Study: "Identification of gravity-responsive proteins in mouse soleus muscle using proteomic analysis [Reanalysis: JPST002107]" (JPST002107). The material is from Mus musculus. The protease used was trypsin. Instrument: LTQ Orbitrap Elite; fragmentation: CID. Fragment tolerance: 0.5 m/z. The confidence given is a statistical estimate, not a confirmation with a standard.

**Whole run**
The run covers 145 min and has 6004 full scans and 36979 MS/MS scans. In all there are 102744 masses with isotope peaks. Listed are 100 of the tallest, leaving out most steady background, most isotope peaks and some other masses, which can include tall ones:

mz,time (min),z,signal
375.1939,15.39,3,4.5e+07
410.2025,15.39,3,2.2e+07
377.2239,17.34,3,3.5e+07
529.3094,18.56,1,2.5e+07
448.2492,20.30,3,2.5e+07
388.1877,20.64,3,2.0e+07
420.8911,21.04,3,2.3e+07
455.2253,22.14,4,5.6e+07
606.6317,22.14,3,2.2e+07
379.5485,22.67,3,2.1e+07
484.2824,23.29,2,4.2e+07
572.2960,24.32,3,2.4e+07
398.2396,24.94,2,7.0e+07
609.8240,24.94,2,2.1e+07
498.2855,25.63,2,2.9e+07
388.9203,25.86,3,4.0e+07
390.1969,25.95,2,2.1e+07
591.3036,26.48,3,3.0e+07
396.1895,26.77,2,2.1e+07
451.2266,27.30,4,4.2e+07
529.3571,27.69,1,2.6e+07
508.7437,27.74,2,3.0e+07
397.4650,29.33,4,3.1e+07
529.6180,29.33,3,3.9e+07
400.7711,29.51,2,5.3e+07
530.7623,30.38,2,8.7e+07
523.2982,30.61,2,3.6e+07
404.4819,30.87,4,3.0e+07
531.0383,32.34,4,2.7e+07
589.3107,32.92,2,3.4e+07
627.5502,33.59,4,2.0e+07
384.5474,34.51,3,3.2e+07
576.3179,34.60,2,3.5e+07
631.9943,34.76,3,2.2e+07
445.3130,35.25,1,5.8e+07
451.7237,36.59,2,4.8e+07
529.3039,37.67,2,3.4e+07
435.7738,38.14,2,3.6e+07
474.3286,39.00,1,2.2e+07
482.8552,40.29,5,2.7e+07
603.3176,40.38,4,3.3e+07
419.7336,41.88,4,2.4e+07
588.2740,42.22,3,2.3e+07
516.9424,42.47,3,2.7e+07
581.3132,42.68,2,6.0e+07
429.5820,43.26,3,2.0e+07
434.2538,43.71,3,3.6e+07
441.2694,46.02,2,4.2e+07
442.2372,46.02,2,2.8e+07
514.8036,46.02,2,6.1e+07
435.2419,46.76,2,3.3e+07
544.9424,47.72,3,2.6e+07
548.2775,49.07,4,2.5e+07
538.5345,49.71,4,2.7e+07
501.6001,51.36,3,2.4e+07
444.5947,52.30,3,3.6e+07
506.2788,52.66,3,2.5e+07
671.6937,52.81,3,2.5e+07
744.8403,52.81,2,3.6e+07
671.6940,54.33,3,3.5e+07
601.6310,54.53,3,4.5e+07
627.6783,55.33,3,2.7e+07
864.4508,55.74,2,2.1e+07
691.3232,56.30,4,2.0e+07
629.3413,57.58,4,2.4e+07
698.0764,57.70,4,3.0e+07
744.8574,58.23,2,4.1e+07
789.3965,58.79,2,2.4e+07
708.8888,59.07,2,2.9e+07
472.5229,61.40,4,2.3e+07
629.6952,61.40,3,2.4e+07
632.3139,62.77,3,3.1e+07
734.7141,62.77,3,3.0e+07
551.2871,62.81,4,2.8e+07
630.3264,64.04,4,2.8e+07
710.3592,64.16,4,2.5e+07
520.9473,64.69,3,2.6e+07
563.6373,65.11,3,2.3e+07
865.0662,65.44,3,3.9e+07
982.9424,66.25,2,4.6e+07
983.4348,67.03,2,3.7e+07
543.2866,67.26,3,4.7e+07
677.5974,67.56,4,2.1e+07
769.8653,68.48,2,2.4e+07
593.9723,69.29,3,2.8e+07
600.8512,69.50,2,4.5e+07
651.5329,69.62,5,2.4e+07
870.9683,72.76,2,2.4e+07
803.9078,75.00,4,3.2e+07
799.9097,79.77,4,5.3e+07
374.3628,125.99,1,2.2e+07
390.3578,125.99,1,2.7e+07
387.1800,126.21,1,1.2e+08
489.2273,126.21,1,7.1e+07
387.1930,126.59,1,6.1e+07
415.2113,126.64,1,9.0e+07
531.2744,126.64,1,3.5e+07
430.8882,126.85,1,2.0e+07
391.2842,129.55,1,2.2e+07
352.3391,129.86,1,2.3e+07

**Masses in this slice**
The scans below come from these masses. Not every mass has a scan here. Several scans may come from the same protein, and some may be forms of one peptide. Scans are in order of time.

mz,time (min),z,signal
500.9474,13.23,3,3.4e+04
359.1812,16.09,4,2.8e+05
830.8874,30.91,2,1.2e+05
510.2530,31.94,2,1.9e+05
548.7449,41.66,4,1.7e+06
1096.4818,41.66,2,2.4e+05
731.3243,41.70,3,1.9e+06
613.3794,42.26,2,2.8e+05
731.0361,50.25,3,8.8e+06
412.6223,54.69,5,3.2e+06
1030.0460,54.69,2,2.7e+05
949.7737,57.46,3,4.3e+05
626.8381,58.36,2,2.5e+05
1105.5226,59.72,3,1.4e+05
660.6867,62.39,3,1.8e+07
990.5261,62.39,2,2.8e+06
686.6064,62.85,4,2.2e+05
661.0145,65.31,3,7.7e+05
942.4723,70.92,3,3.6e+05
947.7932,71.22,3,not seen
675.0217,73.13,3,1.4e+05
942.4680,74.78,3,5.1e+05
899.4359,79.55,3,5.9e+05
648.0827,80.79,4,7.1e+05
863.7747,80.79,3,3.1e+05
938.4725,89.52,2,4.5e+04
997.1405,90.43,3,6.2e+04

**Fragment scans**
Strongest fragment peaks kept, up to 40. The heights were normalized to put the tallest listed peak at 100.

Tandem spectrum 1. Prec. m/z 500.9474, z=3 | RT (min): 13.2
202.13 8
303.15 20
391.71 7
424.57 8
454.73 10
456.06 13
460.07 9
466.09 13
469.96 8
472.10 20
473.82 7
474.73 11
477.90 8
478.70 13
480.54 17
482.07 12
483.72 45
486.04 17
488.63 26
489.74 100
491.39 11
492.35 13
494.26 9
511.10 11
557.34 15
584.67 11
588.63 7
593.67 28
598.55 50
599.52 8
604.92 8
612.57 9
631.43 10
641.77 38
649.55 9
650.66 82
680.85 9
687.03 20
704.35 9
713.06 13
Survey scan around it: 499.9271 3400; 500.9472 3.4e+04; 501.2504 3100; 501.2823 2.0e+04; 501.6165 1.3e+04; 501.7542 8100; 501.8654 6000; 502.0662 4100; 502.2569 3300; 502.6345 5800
Best match: SNNFQKPKPAK[Carbamidomethyl]GK
Certainty: more likely than not, 65%
Runners-up: none
Marked peaks:
557.34	y5
391.71	y7^2
456.06	y8^2
593.67	y10^2
650.66	y11^2
202.13	b2
649.55	b11^2

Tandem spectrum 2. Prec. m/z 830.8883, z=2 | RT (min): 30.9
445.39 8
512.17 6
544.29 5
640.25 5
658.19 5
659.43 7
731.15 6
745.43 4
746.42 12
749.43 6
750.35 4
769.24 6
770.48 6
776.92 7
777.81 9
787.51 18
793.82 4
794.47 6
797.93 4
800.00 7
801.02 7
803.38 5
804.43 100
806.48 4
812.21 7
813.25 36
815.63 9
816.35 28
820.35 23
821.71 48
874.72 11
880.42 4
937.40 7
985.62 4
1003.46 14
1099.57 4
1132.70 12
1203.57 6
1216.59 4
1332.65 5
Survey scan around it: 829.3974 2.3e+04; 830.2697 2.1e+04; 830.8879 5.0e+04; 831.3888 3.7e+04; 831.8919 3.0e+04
Best match: QAEEAEEQSN[Deamidated]VNLAK
Certainty: highly likely, 95%
Runners-up: none
Marked peaks:
445.39	y4
544.29	y5
659.43	y6
746.42	y7
874.72	y8
1003.46	y9
1132.70	y10
1203.57	y11
1332.65	y12
787.51	b7
1216.59	b11
512.17	b5-NH3
640.25	b6-H2O
769.24	b7-H2O
1099.57	b10-H2O
821.71	precursor-H2O^2

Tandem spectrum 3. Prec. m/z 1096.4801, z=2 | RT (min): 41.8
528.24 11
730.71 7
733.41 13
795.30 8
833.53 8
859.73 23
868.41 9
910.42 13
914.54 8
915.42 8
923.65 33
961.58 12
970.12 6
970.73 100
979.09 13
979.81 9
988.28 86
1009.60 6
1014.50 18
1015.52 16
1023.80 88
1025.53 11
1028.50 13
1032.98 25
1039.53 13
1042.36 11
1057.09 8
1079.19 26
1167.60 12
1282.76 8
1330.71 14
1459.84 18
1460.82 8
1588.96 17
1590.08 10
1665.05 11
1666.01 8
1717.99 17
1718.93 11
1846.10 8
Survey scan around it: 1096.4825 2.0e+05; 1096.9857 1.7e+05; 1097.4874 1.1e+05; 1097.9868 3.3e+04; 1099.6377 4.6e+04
Best match: HDC[Carbamidomethyl]DLLREQYEEEQEAK
Certainty: almost certain, 99%
Runners-up: none
Marked peaks:
733.41	y6
1025.53	y8
1282.76	y10
1665.05	y13
970.73	y15^2
528.24	b4
910.42	b7
1039.53	b8
1167.60	b9
1330.71	b10
1459.84	b11
730.71	b11^2
859.73	b13^2
923.65	b14^2
988.28	b15^2
1023.80	b16^2
961.58	y15-H2O^2
914.54	b14-H2O^2
1460.82	b11+i
1666.01	y13+i

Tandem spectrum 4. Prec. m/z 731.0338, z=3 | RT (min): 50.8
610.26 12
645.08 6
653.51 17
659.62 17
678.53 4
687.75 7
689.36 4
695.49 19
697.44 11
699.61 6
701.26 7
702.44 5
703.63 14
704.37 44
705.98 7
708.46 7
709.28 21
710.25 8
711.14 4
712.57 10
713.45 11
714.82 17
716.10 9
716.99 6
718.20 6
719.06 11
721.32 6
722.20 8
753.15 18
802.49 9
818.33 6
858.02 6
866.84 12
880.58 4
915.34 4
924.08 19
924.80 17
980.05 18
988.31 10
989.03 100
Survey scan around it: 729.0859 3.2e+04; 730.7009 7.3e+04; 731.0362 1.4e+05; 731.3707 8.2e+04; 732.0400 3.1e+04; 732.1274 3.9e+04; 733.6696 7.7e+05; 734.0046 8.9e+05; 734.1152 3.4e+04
Best match: TLEDQVSELKTKEEEQQR isolated at M+1
Certainty: more likely than not, 75%
Runners-up: TLEDQ[Deamidated]VSELKTKEEEQQR - less likely, 10%
A deamidated peptide is hard to tell from a heavier isotope of the unmodified one.
Marked peaks, taking the likeliest candidate:
689.36	y5
818.33	y6
645.08	y10^2
709.28	y11^2
753.15	y12^2
802.49	y13^2
866.84	y14^2
924.08	y15^2
659.62	y16^3
880.58	b15^2

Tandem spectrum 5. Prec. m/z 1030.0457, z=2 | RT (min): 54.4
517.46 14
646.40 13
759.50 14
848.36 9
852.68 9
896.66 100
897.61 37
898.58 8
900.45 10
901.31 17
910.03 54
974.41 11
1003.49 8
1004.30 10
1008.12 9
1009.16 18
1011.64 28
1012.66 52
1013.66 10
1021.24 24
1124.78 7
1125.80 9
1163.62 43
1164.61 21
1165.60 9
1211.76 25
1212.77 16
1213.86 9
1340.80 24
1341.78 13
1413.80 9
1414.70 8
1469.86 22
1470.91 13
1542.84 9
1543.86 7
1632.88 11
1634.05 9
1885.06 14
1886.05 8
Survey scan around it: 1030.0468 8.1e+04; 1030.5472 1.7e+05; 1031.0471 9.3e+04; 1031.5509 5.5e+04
Best match: IKNAYEESLDHLETLKR
Certainty: almost certain, 99%
Runners-up: none
Marked peaks:
517.46	y4
646.40	y5
759.50	y6
896.66	y7
1011.64	y8
1124.78	y9
1211.76	y10
1340.80	y11
1469.86	y12
1632.88	y13
852.68	y14^2
848.36	b7
1163.62	b10
1413.80	b12
1542.84	b13
1885.06	b16
1021.24	precursor-H2O^2
897.61	y7+i
1164.61	b10+i
1212.77	y10+i
1341.78	y11+i
1414.70	b12+i
1470.91	y12+i
1543.86	b13+i
1634.05	y13+i
1886.05	b16+i

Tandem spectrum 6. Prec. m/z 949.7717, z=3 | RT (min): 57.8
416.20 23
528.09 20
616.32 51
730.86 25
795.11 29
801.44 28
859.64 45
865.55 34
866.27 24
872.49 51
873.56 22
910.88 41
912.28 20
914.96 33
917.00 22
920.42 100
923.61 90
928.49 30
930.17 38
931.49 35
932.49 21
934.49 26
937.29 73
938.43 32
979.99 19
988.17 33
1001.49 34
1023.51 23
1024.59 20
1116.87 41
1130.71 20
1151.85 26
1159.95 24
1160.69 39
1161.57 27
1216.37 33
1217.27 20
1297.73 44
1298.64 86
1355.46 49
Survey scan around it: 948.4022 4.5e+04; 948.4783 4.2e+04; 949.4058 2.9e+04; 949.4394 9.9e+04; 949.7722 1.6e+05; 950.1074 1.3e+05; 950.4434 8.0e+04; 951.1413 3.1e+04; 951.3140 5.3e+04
Compared with scan 3, the neutral mass is about 655.35 Da heavier. The peaks in common include that scan's b4, b13^2, b14^2, b15^2 and b16^2.
Best match: HDC[Carbamidomethyl]DLLREQYEEEQEAK[Carboxymethyl]AELQR
Certainty: more likely than not, 75%
Runners-up: none
Marked peaks:
416.20	y3
616.32	y5
1130.71	y9
1160.69	y18^2
1355.46	y21^2
528.09	b4
795.11	b12^2
859.64	b13^2
923.61	b14^2
988.17	b15^2
1023.51	b16^2
1116.87	b17^2
1216.37	b19^2
1151.85	b18^2 or y18-H2O^2

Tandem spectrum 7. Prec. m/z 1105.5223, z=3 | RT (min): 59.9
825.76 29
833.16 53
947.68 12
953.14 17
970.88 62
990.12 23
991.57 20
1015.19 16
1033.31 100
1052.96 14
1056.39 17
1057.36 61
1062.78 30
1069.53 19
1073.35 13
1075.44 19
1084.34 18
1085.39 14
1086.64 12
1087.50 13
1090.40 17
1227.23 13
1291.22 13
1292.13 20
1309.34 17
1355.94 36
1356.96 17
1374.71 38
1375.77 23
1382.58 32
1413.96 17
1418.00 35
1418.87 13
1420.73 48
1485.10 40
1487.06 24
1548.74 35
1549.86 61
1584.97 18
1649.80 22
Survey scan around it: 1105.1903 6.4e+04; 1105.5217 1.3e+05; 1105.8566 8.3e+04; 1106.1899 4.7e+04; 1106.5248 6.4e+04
Best match: SALAHALQSSRHDC[Carbamidomethyl]DLLREQYEEEQEAK isolated at M+1
Certainty: less likely, 15%
Runners-up: SALAHALQSSRHDC[Carbamidomethyl]DLLREQ[Deamidated]YEEEQEAK - less likely, 10%; SALAHALQ[Deamidated]SSRHDC[Carbamidomethyl]DLLREQYEEEQEAK - less likely, 5%
Marked peaks, taking the likeliest candidate:
833.16	y13^2
970.88	y15^2
1382.58	y22^2
1418.00	y23^2
1015.19	y25^3
1374.71	b13
1649.80	b15
825.76	b15^2
1291.22	b22^2
1355.94	b23^2
990.12	b25^3
1548.74	b26^2
1087.50	y17-H2O^2
1375.77	b13+i

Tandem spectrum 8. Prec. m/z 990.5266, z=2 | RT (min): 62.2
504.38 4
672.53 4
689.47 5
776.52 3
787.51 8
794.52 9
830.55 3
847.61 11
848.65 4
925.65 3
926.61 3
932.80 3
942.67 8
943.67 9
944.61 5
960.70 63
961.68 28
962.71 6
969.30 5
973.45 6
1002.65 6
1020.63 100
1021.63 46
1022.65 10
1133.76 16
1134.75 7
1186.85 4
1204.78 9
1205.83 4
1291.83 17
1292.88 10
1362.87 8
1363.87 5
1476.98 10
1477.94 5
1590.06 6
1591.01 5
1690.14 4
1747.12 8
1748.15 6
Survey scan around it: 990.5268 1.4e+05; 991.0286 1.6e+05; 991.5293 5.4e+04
Best match: YKVLNASAIPEGQFIDSK
Certainty: almost certain, 99%
Runners-up: none
Marked peaks:
794.52	y7
1020.63	y9
1133.76	y10
1204.78	y11
1291.83	y12
1362.87	y13
1476.98	y14
1590.06	y15
504.38	b4
689.47	b6
847.61	b8
960.70	b9
1186.85	b11
1747.12	b16
1002.65	y9-H2O
672.53	b6-NH3
830.55	b8-NH3
942.67	b9-H2O
943.67	b9-NH3
932.80	a9
848.65	b8+i
944.61	b9-NH3+i
961.68	b9+i
1021.63	y9+i
1134.75	y10+i
1205.83	y11+i
1292.88	y12+i
1363.87	y13+i
1477.94	y14+i
1591.01	y15+i
1748.15	b16+i

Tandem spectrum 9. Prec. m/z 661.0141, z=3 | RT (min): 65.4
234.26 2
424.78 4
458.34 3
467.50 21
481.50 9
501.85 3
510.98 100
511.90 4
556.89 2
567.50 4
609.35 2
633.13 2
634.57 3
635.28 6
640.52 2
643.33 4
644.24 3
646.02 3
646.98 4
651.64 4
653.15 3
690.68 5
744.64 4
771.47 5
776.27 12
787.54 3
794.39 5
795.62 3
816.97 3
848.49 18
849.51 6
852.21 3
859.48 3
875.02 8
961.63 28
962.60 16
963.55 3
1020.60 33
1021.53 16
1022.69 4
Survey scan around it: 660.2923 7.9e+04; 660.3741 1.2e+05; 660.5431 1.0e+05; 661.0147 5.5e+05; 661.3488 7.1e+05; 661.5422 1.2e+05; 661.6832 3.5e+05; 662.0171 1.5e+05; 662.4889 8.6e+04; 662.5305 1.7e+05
Best match: YKVLN[Deamidated]ASAIPEGQFIDSK
Certainty: more likely than not, 80%
Runners-up: none
Marked peaks:
234.26	y2
609.35	y5
794.39	y7
1020.60	y9
510.98	y9^2
567.50	y10^2
848.49	b8
424.78	b8^2
961.63	b9
481.50	b9^2
816.97	b15^2
501.85	y9-H2O^2
849.51	b8+i
962.60	b9+i
1021.53	y9+i

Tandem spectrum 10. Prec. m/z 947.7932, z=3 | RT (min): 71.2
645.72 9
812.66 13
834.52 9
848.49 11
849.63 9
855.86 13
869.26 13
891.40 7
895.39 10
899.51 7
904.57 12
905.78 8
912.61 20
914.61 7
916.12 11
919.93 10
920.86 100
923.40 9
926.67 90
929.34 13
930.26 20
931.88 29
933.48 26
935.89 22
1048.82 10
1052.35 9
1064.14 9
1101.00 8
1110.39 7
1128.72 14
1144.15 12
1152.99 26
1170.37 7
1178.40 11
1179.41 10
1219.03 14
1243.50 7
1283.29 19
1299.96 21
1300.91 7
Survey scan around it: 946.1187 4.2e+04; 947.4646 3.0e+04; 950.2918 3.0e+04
Best match: EFEMSNLQSKIEDEQ[Deamidated]ALGM[Oxidation]QLQKK
Certainty: less likely, 30%
Runners-up: EFEMSN[Deamidated]LQSKIEDEQALGM[Oxidation]QLQKK - less likely, 15%; EFEMSNLQSKIEDEQALGM[Oxidation]QLQ[Deamidated]KK - less likely, 10%; EFEMSNLQSKIEDEQALGM[Oxidation]Q[Deamidated]LQKK - less likely, 10%
The doubt is over which residue is modified.
Marked peaks, taking the likeliest candidate:
848.49	y7
1152.99	y20^2
1219.03	y21^2
1283.29	y22^2
855.86	y22^3
931.88	y16^2 or b16-H2O^2

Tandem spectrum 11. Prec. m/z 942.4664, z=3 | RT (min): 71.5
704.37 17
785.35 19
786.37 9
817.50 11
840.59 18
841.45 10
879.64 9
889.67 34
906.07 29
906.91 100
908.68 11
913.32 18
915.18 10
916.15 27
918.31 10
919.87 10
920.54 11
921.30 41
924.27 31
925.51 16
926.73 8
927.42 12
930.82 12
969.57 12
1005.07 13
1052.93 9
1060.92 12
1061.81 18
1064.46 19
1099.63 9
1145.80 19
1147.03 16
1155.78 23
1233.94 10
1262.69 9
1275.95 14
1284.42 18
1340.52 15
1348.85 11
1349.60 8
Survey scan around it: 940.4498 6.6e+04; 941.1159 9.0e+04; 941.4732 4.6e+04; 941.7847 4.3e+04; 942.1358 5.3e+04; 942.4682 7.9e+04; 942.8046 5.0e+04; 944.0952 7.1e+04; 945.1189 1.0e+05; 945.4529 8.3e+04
Best match: KEFEMSNLQSKIEDEQALGMQLQK isolated at M+1
Certainty: less likely, 25%
Runners-up: KEFEMSN[Deamidated]LQSKIEDEQALGMQLQK - less likely, 25%; KEFEMSNLQ[Deamidated]SKIEDEQALGMQLQK - less likely, 20%; KEFEMSNLQSKIEDEQ[Deamidated]ALGMQLQK - less likely, 10%
Marked peaks, taking the likeliest candidate:
704.37	y6
817.50	y7
1284.42	y22^2
1348.85	y23^2
840.59	b14^2
1060.92	b18^2

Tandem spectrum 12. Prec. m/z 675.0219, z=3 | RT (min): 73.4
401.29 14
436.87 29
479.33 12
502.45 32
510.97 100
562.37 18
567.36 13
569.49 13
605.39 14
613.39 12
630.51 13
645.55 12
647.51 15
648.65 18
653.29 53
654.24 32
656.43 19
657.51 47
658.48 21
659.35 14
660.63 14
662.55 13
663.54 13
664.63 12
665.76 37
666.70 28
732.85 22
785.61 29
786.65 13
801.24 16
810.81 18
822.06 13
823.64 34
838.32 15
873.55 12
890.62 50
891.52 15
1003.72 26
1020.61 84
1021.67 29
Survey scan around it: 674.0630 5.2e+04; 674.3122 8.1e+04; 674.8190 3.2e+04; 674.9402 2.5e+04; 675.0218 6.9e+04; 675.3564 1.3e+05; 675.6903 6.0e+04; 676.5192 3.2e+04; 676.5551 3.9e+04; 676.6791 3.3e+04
Best match: [Carbamyl]-YKVLNASAIPEGQFIDSK
Certainty: less likely, 20%
Runners-up: YK[Carbamyl]VLNASAIPEGQFIDSK - less likely, 15%
The doubt is over which residue is modified.
Marked peaks, taking the likeliest candidate:
1020.61	y9
510.97	y9^2
567.36	y10^2
890.62	b8
1003.72	b9
502.45	b9^2
838.32	b15^2
873.55	b8-NH3
891.52	b8+i
1021.67	y9+i

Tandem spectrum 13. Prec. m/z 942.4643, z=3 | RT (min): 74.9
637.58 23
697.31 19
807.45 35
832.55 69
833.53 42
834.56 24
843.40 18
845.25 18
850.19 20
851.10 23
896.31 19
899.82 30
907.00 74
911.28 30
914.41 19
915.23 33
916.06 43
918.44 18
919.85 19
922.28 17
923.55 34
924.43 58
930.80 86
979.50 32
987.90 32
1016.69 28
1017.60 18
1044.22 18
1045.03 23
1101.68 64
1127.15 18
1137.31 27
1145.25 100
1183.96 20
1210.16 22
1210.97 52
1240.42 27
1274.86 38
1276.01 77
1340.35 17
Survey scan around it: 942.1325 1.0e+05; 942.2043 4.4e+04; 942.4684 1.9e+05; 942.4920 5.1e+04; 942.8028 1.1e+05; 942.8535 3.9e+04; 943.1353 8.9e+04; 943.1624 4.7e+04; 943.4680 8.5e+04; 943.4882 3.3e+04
Best match: EFEMSNLQ[Deamidated]SKIEDEQALGMQLQKK
Certainty: about even, 50%
Runners-up: EFEMSN[Deamidated]LQSKIEDEQALGMQLQKK - less likely, 30%; EFEMSNLQSKIEDEQALGMQLQKK isolated at M+1 - less likely, 5%; EFEMSNLQSKIEDEQ[Deamidated]ALGMQLQKK - less likely, 5%
Marked peaks, taking the likeliest candidate:
832.55	y7
1016.69	y9
637.58	y11^2
923.55	y16^2
987.90	y17^2
1045.03	y18^2
1101.68	y19^2
1145.25	y20^2
1210.97	y21^2
899.82	y23^3
1276.01	b22^2
1340.35	b23^2
833.53	y7+i
1017.60	y9+i

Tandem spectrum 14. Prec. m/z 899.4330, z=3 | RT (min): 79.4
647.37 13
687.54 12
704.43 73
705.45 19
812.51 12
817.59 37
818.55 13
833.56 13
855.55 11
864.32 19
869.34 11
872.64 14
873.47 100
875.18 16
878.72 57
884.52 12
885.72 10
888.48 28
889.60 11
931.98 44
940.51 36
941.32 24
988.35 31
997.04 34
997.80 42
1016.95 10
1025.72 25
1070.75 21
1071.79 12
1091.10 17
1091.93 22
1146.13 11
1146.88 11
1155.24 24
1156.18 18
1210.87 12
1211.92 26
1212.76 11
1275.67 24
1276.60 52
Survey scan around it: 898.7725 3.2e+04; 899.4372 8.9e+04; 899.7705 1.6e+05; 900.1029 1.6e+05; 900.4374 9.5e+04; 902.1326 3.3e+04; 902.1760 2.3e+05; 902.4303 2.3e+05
Best match: EFEMSNLQSKIEDEQALGMQLQK
Certainty: almost certain, 99%
Runners-up: none
Marked peaks:
647.37	y5
704.43	y6
817.59	y7
888.48	y8
1210.87	y21^2
940.51	b16^2
997.04	b17^2
1025.72	b18^2
1091.10	b19^2
1155.24	b20^2
1211.92	b21^2
1146.13	y20^2 or b20-H2O^2
705.45	y6+i
818.55	y7+i
889.60	y8+i

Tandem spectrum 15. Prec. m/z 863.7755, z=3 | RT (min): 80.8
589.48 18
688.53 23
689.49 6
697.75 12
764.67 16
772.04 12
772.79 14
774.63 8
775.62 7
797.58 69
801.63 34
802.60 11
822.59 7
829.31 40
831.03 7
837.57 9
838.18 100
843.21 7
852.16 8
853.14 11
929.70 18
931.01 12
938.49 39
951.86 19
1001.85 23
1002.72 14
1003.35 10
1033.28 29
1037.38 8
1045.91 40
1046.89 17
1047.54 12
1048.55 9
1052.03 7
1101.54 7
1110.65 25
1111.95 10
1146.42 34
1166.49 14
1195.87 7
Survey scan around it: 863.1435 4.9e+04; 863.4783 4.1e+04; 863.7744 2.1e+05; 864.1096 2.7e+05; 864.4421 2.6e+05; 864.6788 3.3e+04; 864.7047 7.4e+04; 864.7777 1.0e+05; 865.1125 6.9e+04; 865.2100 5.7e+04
Best match: AEVAESKC[Carbamidomethyl]GDLEEELKIVTNNLK
Certainty: highly likely, 90%
Runners-up: none
Marked peaks:
589.48	y5
688.53	y6
801.63	y7
929.70	y8
772.04	y13^2
829.31	y14^2
1045.91	y18^2
697.75	y18^3
797.58	y21^3
1047.54	b10
774.63	b14^2
831.03	b15^2
951.86	b17^2
689.49	y6+i
802.60	y7+i
1048.55	b10+i

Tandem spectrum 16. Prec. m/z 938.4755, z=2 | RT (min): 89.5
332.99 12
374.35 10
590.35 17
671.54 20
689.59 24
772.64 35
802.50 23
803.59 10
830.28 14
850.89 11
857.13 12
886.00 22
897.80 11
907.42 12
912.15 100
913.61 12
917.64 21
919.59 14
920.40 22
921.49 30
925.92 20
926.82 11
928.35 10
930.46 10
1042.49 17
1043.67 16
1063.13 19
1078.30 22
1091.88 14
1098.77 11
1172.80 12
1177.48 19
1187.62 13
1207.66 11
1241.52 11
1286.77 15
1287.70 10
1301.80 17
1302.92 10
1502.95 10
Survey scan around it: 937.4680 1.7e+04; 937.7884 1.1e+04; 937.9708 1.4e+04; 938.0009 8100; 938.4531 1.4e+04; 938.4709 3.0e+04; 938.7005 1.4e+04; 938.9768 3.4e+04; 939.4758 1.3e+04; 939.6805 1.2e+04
Best match: C[Carbamidomethyl]GDLEEELKIVTN[Deamidated]NLK
Certainty: highly likely, 90%
Runners-up: C[Carbamidomethyl]GDLEEELKIVTNN[Deamidated]LK - less likely, 5%
The doubt is over which residue is modified.
Marked peaks, taking the likeliest candidate:
374.35	y3
590.35	y5
689.59	y6
802.50	y7
1043.67	y9
1172.80	y10
1301.80	y11
772.64	y13^2
830.28	y14^2
1187.62	b10
1286.77	b11
913.61	y8-NH3
928.35	b8-H2O
803.59	y7+i
1287.70	b11+i
1302.92	y11+i

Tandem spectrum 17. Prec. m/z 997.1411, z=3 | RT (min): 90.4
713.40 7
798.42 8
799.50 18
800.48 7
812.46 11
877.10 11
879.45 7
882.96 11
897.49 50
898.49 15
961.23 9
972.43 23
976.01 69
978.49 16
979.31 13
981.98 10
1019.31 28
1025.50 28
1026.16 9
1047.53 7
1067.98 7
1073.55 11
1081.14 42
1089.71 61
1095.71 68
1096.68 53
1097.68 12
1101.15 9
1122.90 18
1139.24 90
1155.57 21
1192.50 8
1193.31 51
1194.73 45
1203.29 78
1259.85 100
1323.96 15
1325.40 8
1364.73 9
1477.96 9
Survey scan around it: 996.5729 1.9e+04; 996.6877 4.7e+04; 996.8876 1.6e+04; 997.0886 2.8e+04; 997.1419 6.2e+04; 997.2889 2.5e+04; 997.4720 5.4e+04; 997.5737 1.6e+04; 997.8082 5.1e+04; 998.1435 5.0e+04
Best match: N[Deamidated]DLQLQVQSEADSLADAEERC[Carbamidomethyl]DQLIK
Certainty: less likely, 30%
Runners-up: NDLQLQ[Deamidated]VQSEADSLADAEERC[Carbamidomethyl]DQLIK - less likely, 25%; NDLQ[Deamidated]LQVQSEADSLADAEERC[Carbamidomethyl]DQLIK - less likely, 25%
The doubt is over which residue is modified.
Marked peaks, taking the likeliest candidate:
981.98	y17^2
1025.50	y18^2
1089.71	y19^2
1139.24	y20^2
1203.29	y21^2
1259.85	y22^2
1323.96	y23^2
882.96	y23^3
713.40	b6
812.46	b7
798.42	b15-H2O^2

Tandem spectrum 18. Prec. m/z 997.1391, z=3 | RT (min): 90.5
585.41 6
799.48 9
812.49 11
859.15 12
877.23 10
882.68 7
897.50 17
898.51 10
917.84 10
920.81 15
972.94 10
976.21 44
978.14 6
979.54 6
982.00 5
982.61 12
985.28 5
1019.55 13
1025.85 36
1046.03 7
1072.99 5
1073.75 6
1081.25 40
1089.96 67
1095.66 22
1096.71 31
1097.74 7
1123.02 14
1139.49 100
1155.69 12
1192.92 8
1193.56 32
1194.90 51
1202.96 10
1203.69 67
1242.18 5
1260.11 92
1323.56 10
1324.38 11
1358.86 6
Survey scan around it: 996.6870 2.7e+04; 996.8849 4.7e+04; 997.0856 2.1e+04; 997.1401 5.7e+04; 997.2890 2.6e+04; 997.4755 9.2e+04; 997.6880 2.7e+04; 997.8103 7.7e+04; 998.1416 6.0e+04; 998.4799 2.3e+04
Best match: NDLQLQVQSEADSLADAEERC[Carbamidomethyl]DQ[Deamidated]LIK
Certainty: less likely, 30%
Runners-up: none
Marked peaks:
882.68	y15^2
917.84	y16^2
982.61	y17^2
1025.85	y18^2
1089.96	y19^2
1139.49	y20^2
1203.69	y21^2
1260.11	y22^2
1324.38	y23^2
920.81	y24^3
1155.69	b10
1323.56	b12-H2O

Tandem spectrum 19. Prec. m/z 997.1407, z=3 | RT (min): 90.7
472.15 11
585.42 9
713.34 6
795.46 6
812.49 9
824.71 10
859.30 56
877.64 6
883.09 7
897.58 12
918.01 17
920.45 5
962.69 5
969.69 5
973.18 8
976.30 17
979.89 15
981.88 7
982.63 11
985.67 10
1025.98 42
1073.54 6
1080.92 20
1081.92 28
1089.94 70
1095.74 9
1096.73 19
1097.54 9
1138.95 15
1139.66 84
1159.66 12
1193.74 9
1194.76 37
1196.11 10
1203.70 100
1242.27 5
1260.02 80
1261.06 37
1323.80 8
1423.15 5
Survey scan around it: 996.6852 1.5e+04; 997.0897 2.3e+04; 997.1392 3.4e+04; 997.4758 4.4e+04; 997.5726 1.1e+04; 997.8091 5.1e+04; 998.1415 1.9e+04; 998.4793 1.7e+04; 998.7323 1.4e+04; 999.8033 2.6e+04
Best match: NDLQLQVQSEADSLADAEERC[Carbamidomethyl]DQ[Deamidated]LIK
Certainty: more likely than not, 70%
Runners-up: none
Marked peaks:
824.71	y14^2
918.01	y16^2
982.63	y17^2
1025.98	y18^2
1089.94	y19^2
1139.66	y20^2
1203.70	y21^2
1260.02	y22^2
1080.92	y19-H2O^2
1194.76	y21-H2O^2

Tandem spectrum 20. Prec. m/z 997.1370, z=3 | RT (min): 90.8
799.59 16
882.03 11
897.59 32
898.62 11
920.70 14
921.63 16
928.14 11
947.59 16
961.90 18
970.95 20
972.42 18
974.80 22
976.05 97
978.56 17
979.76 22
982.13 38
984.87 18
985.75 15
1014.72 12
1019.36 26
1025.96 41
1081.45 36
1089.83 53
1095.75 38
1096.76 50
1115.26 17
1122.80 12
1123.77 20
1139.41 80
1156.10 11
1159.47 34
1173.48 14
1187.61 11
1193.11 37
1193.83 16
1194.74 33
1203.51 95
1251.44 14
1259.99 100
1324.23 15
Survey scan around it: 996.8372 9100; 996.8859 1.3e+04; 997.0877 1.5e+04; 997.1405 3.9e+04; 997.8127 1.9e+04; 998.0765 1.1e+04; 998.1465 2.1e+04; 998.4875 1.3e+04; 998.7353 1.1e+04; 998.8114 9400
Best match: NDLQLQVQSEADSLADAEERC[Carbamidomethyl]DQ[Deamidated]LIK
Certainty: less likely, 35%
Runners-up: NDLQLQVQ[Deamidated]SEADSLADAEERC[Carbamidomethyl]DQLIK - less likely, 30%; NDLQLQ[Deamidated]VQSEADSLADAEERC[Carbamidomethyl]DQLIK - less likely, 5%
The doubt is over which residue is modified.
Marked peaks, taking the likeliest candidate:
1025.96	y18^2
1089.83	y19^2
1139.41	y20^2
1203.51	y21^2
1259.99	y22^2
1324.23	y23^2
1173.48	y9-H2O

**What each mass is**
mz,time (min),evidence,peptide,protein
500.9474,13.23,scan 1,SNNFQKPKPAK[Carbamidomethyl]GK (uncertain),"Myh1 (or a close relative), if the peptide is right"
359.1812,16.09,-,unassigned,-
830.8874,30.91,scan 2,QAEEAEEQSN[Deamidated]VNLAK,Myh1 (or a close relative)
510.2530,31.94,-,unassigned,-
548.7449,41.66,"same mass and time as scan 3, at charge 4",HDC[Carbamidomethyl]DLLREQYEEEQEAK,Myh1 (or a close relative)
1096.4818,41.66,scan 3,HDC[Carbamidomethyl]DLLREQYEEEQEAK,Myh1 (or a close relative)
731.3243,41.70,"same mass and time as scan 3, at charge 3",HDC[Carbamidomethyl]DLLREQYEEEQEAK,Myh1 (or a close relative)
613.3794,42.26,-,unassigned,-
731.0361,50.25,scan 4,TLEDQVSELKTKEEEQQR isolated at M+1 (uncertain),Myh1
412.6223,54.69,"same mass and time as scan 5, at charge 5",IKNAYEESLDHLETLKR,Myh1
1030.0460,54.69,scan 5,IKNAYEESLDHLETLKR,Myh1
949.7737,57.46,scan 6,HDC[Carbamidomethyl]DLLREQYEEEQEAK[Carboxymethyl]AELQR (uncertain),"Myh1 (or a close relative), if the peptide is right"
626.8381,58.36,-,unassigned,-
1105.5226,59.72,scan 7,SALAHALQSSRHDC[Carbamidomethyl]DLLREQYEEEQEAK isolated at M+1 (only a guess),"Myh1, if the peptide is right"
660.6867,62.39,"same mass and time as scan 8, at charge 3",YKVLNASAIPEGQFIDSK,Myh1 (or a close relative)
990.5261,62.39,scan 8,YKVLNASAIPEGQFIDSK,Myh1 (or a close relative)
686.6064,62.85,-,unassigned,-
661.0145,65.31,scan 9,YKVLN[Deamidated]ASAIPEGQFIDSK (uncertain),"Myh1 (or a close relative), if the peptide is right"
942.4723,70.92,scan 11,KEFEMSNLQSKIEDEQALGMQLQK isolated at M+1 (only a guess),"Myh1 (or a close relative), if the peptide is right"
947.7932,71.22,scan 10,EFEMSNLQSKIEDEQ[Deamidated]ALGM[Oxidation]QLQKK (only a guess),"Myh1 (or a close relative), if the peptide is right"
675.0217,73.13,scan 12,[Carbamyl]-YKVLNASAIPEGQFIDSK (only a guess),"Myh1 (or a close relative), if the peptide is right"
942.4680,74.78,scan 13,EFEMSNLQ[Deamidated]SKIEDEQALGMQLQKK (modification uncertain),Myh1 (or a close relative)
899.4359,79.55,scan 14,EFEMSNLQSKIEDEQALGMQLQK,Myh1 (or a close relative)
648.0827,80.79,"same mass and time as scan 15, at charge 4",AEVAESKC[Carbamidomethyl]GDLEEELKIVTNNLK,Tpm2
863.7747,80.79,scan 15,AEVAESKC[Carbamidomethyl]GDLEEELKIVTNNLK,Tpm2
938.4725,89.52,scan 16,C[Carbamidomethyl]GDLEEELKIVTN[Deamidated]NLK (site uncertain),Tpm2
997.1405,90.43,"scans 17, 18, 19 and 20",NDLQLQVQSEADSLADAEERC[Carbamidomethyl]DQ[Deamidated]LIK (uncertain),"Myh1, if the peptide is right"

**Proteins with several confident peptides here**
- Scans 2, 3, 4, 5, 8, 13 and 14: 7 peptides of Myosin-1 (Myh1, Q5SX40). These scans cover residues 729-746, 1091-1114, 1258-1275, 1345-1361, 1491-1507 and 1888-1902 of its 1942 residues. 5 of the peptides could also come from a close relative. Scans 1, 6, 7, 9, 10, 11, 12, 17, 18, 19 and 20 may belong here too.
- Scans 15 and 16: 2 peptides of Tropomyosin beta chain (Tpm2, P58774). These scans cover residues 183-205 of its 284 residues.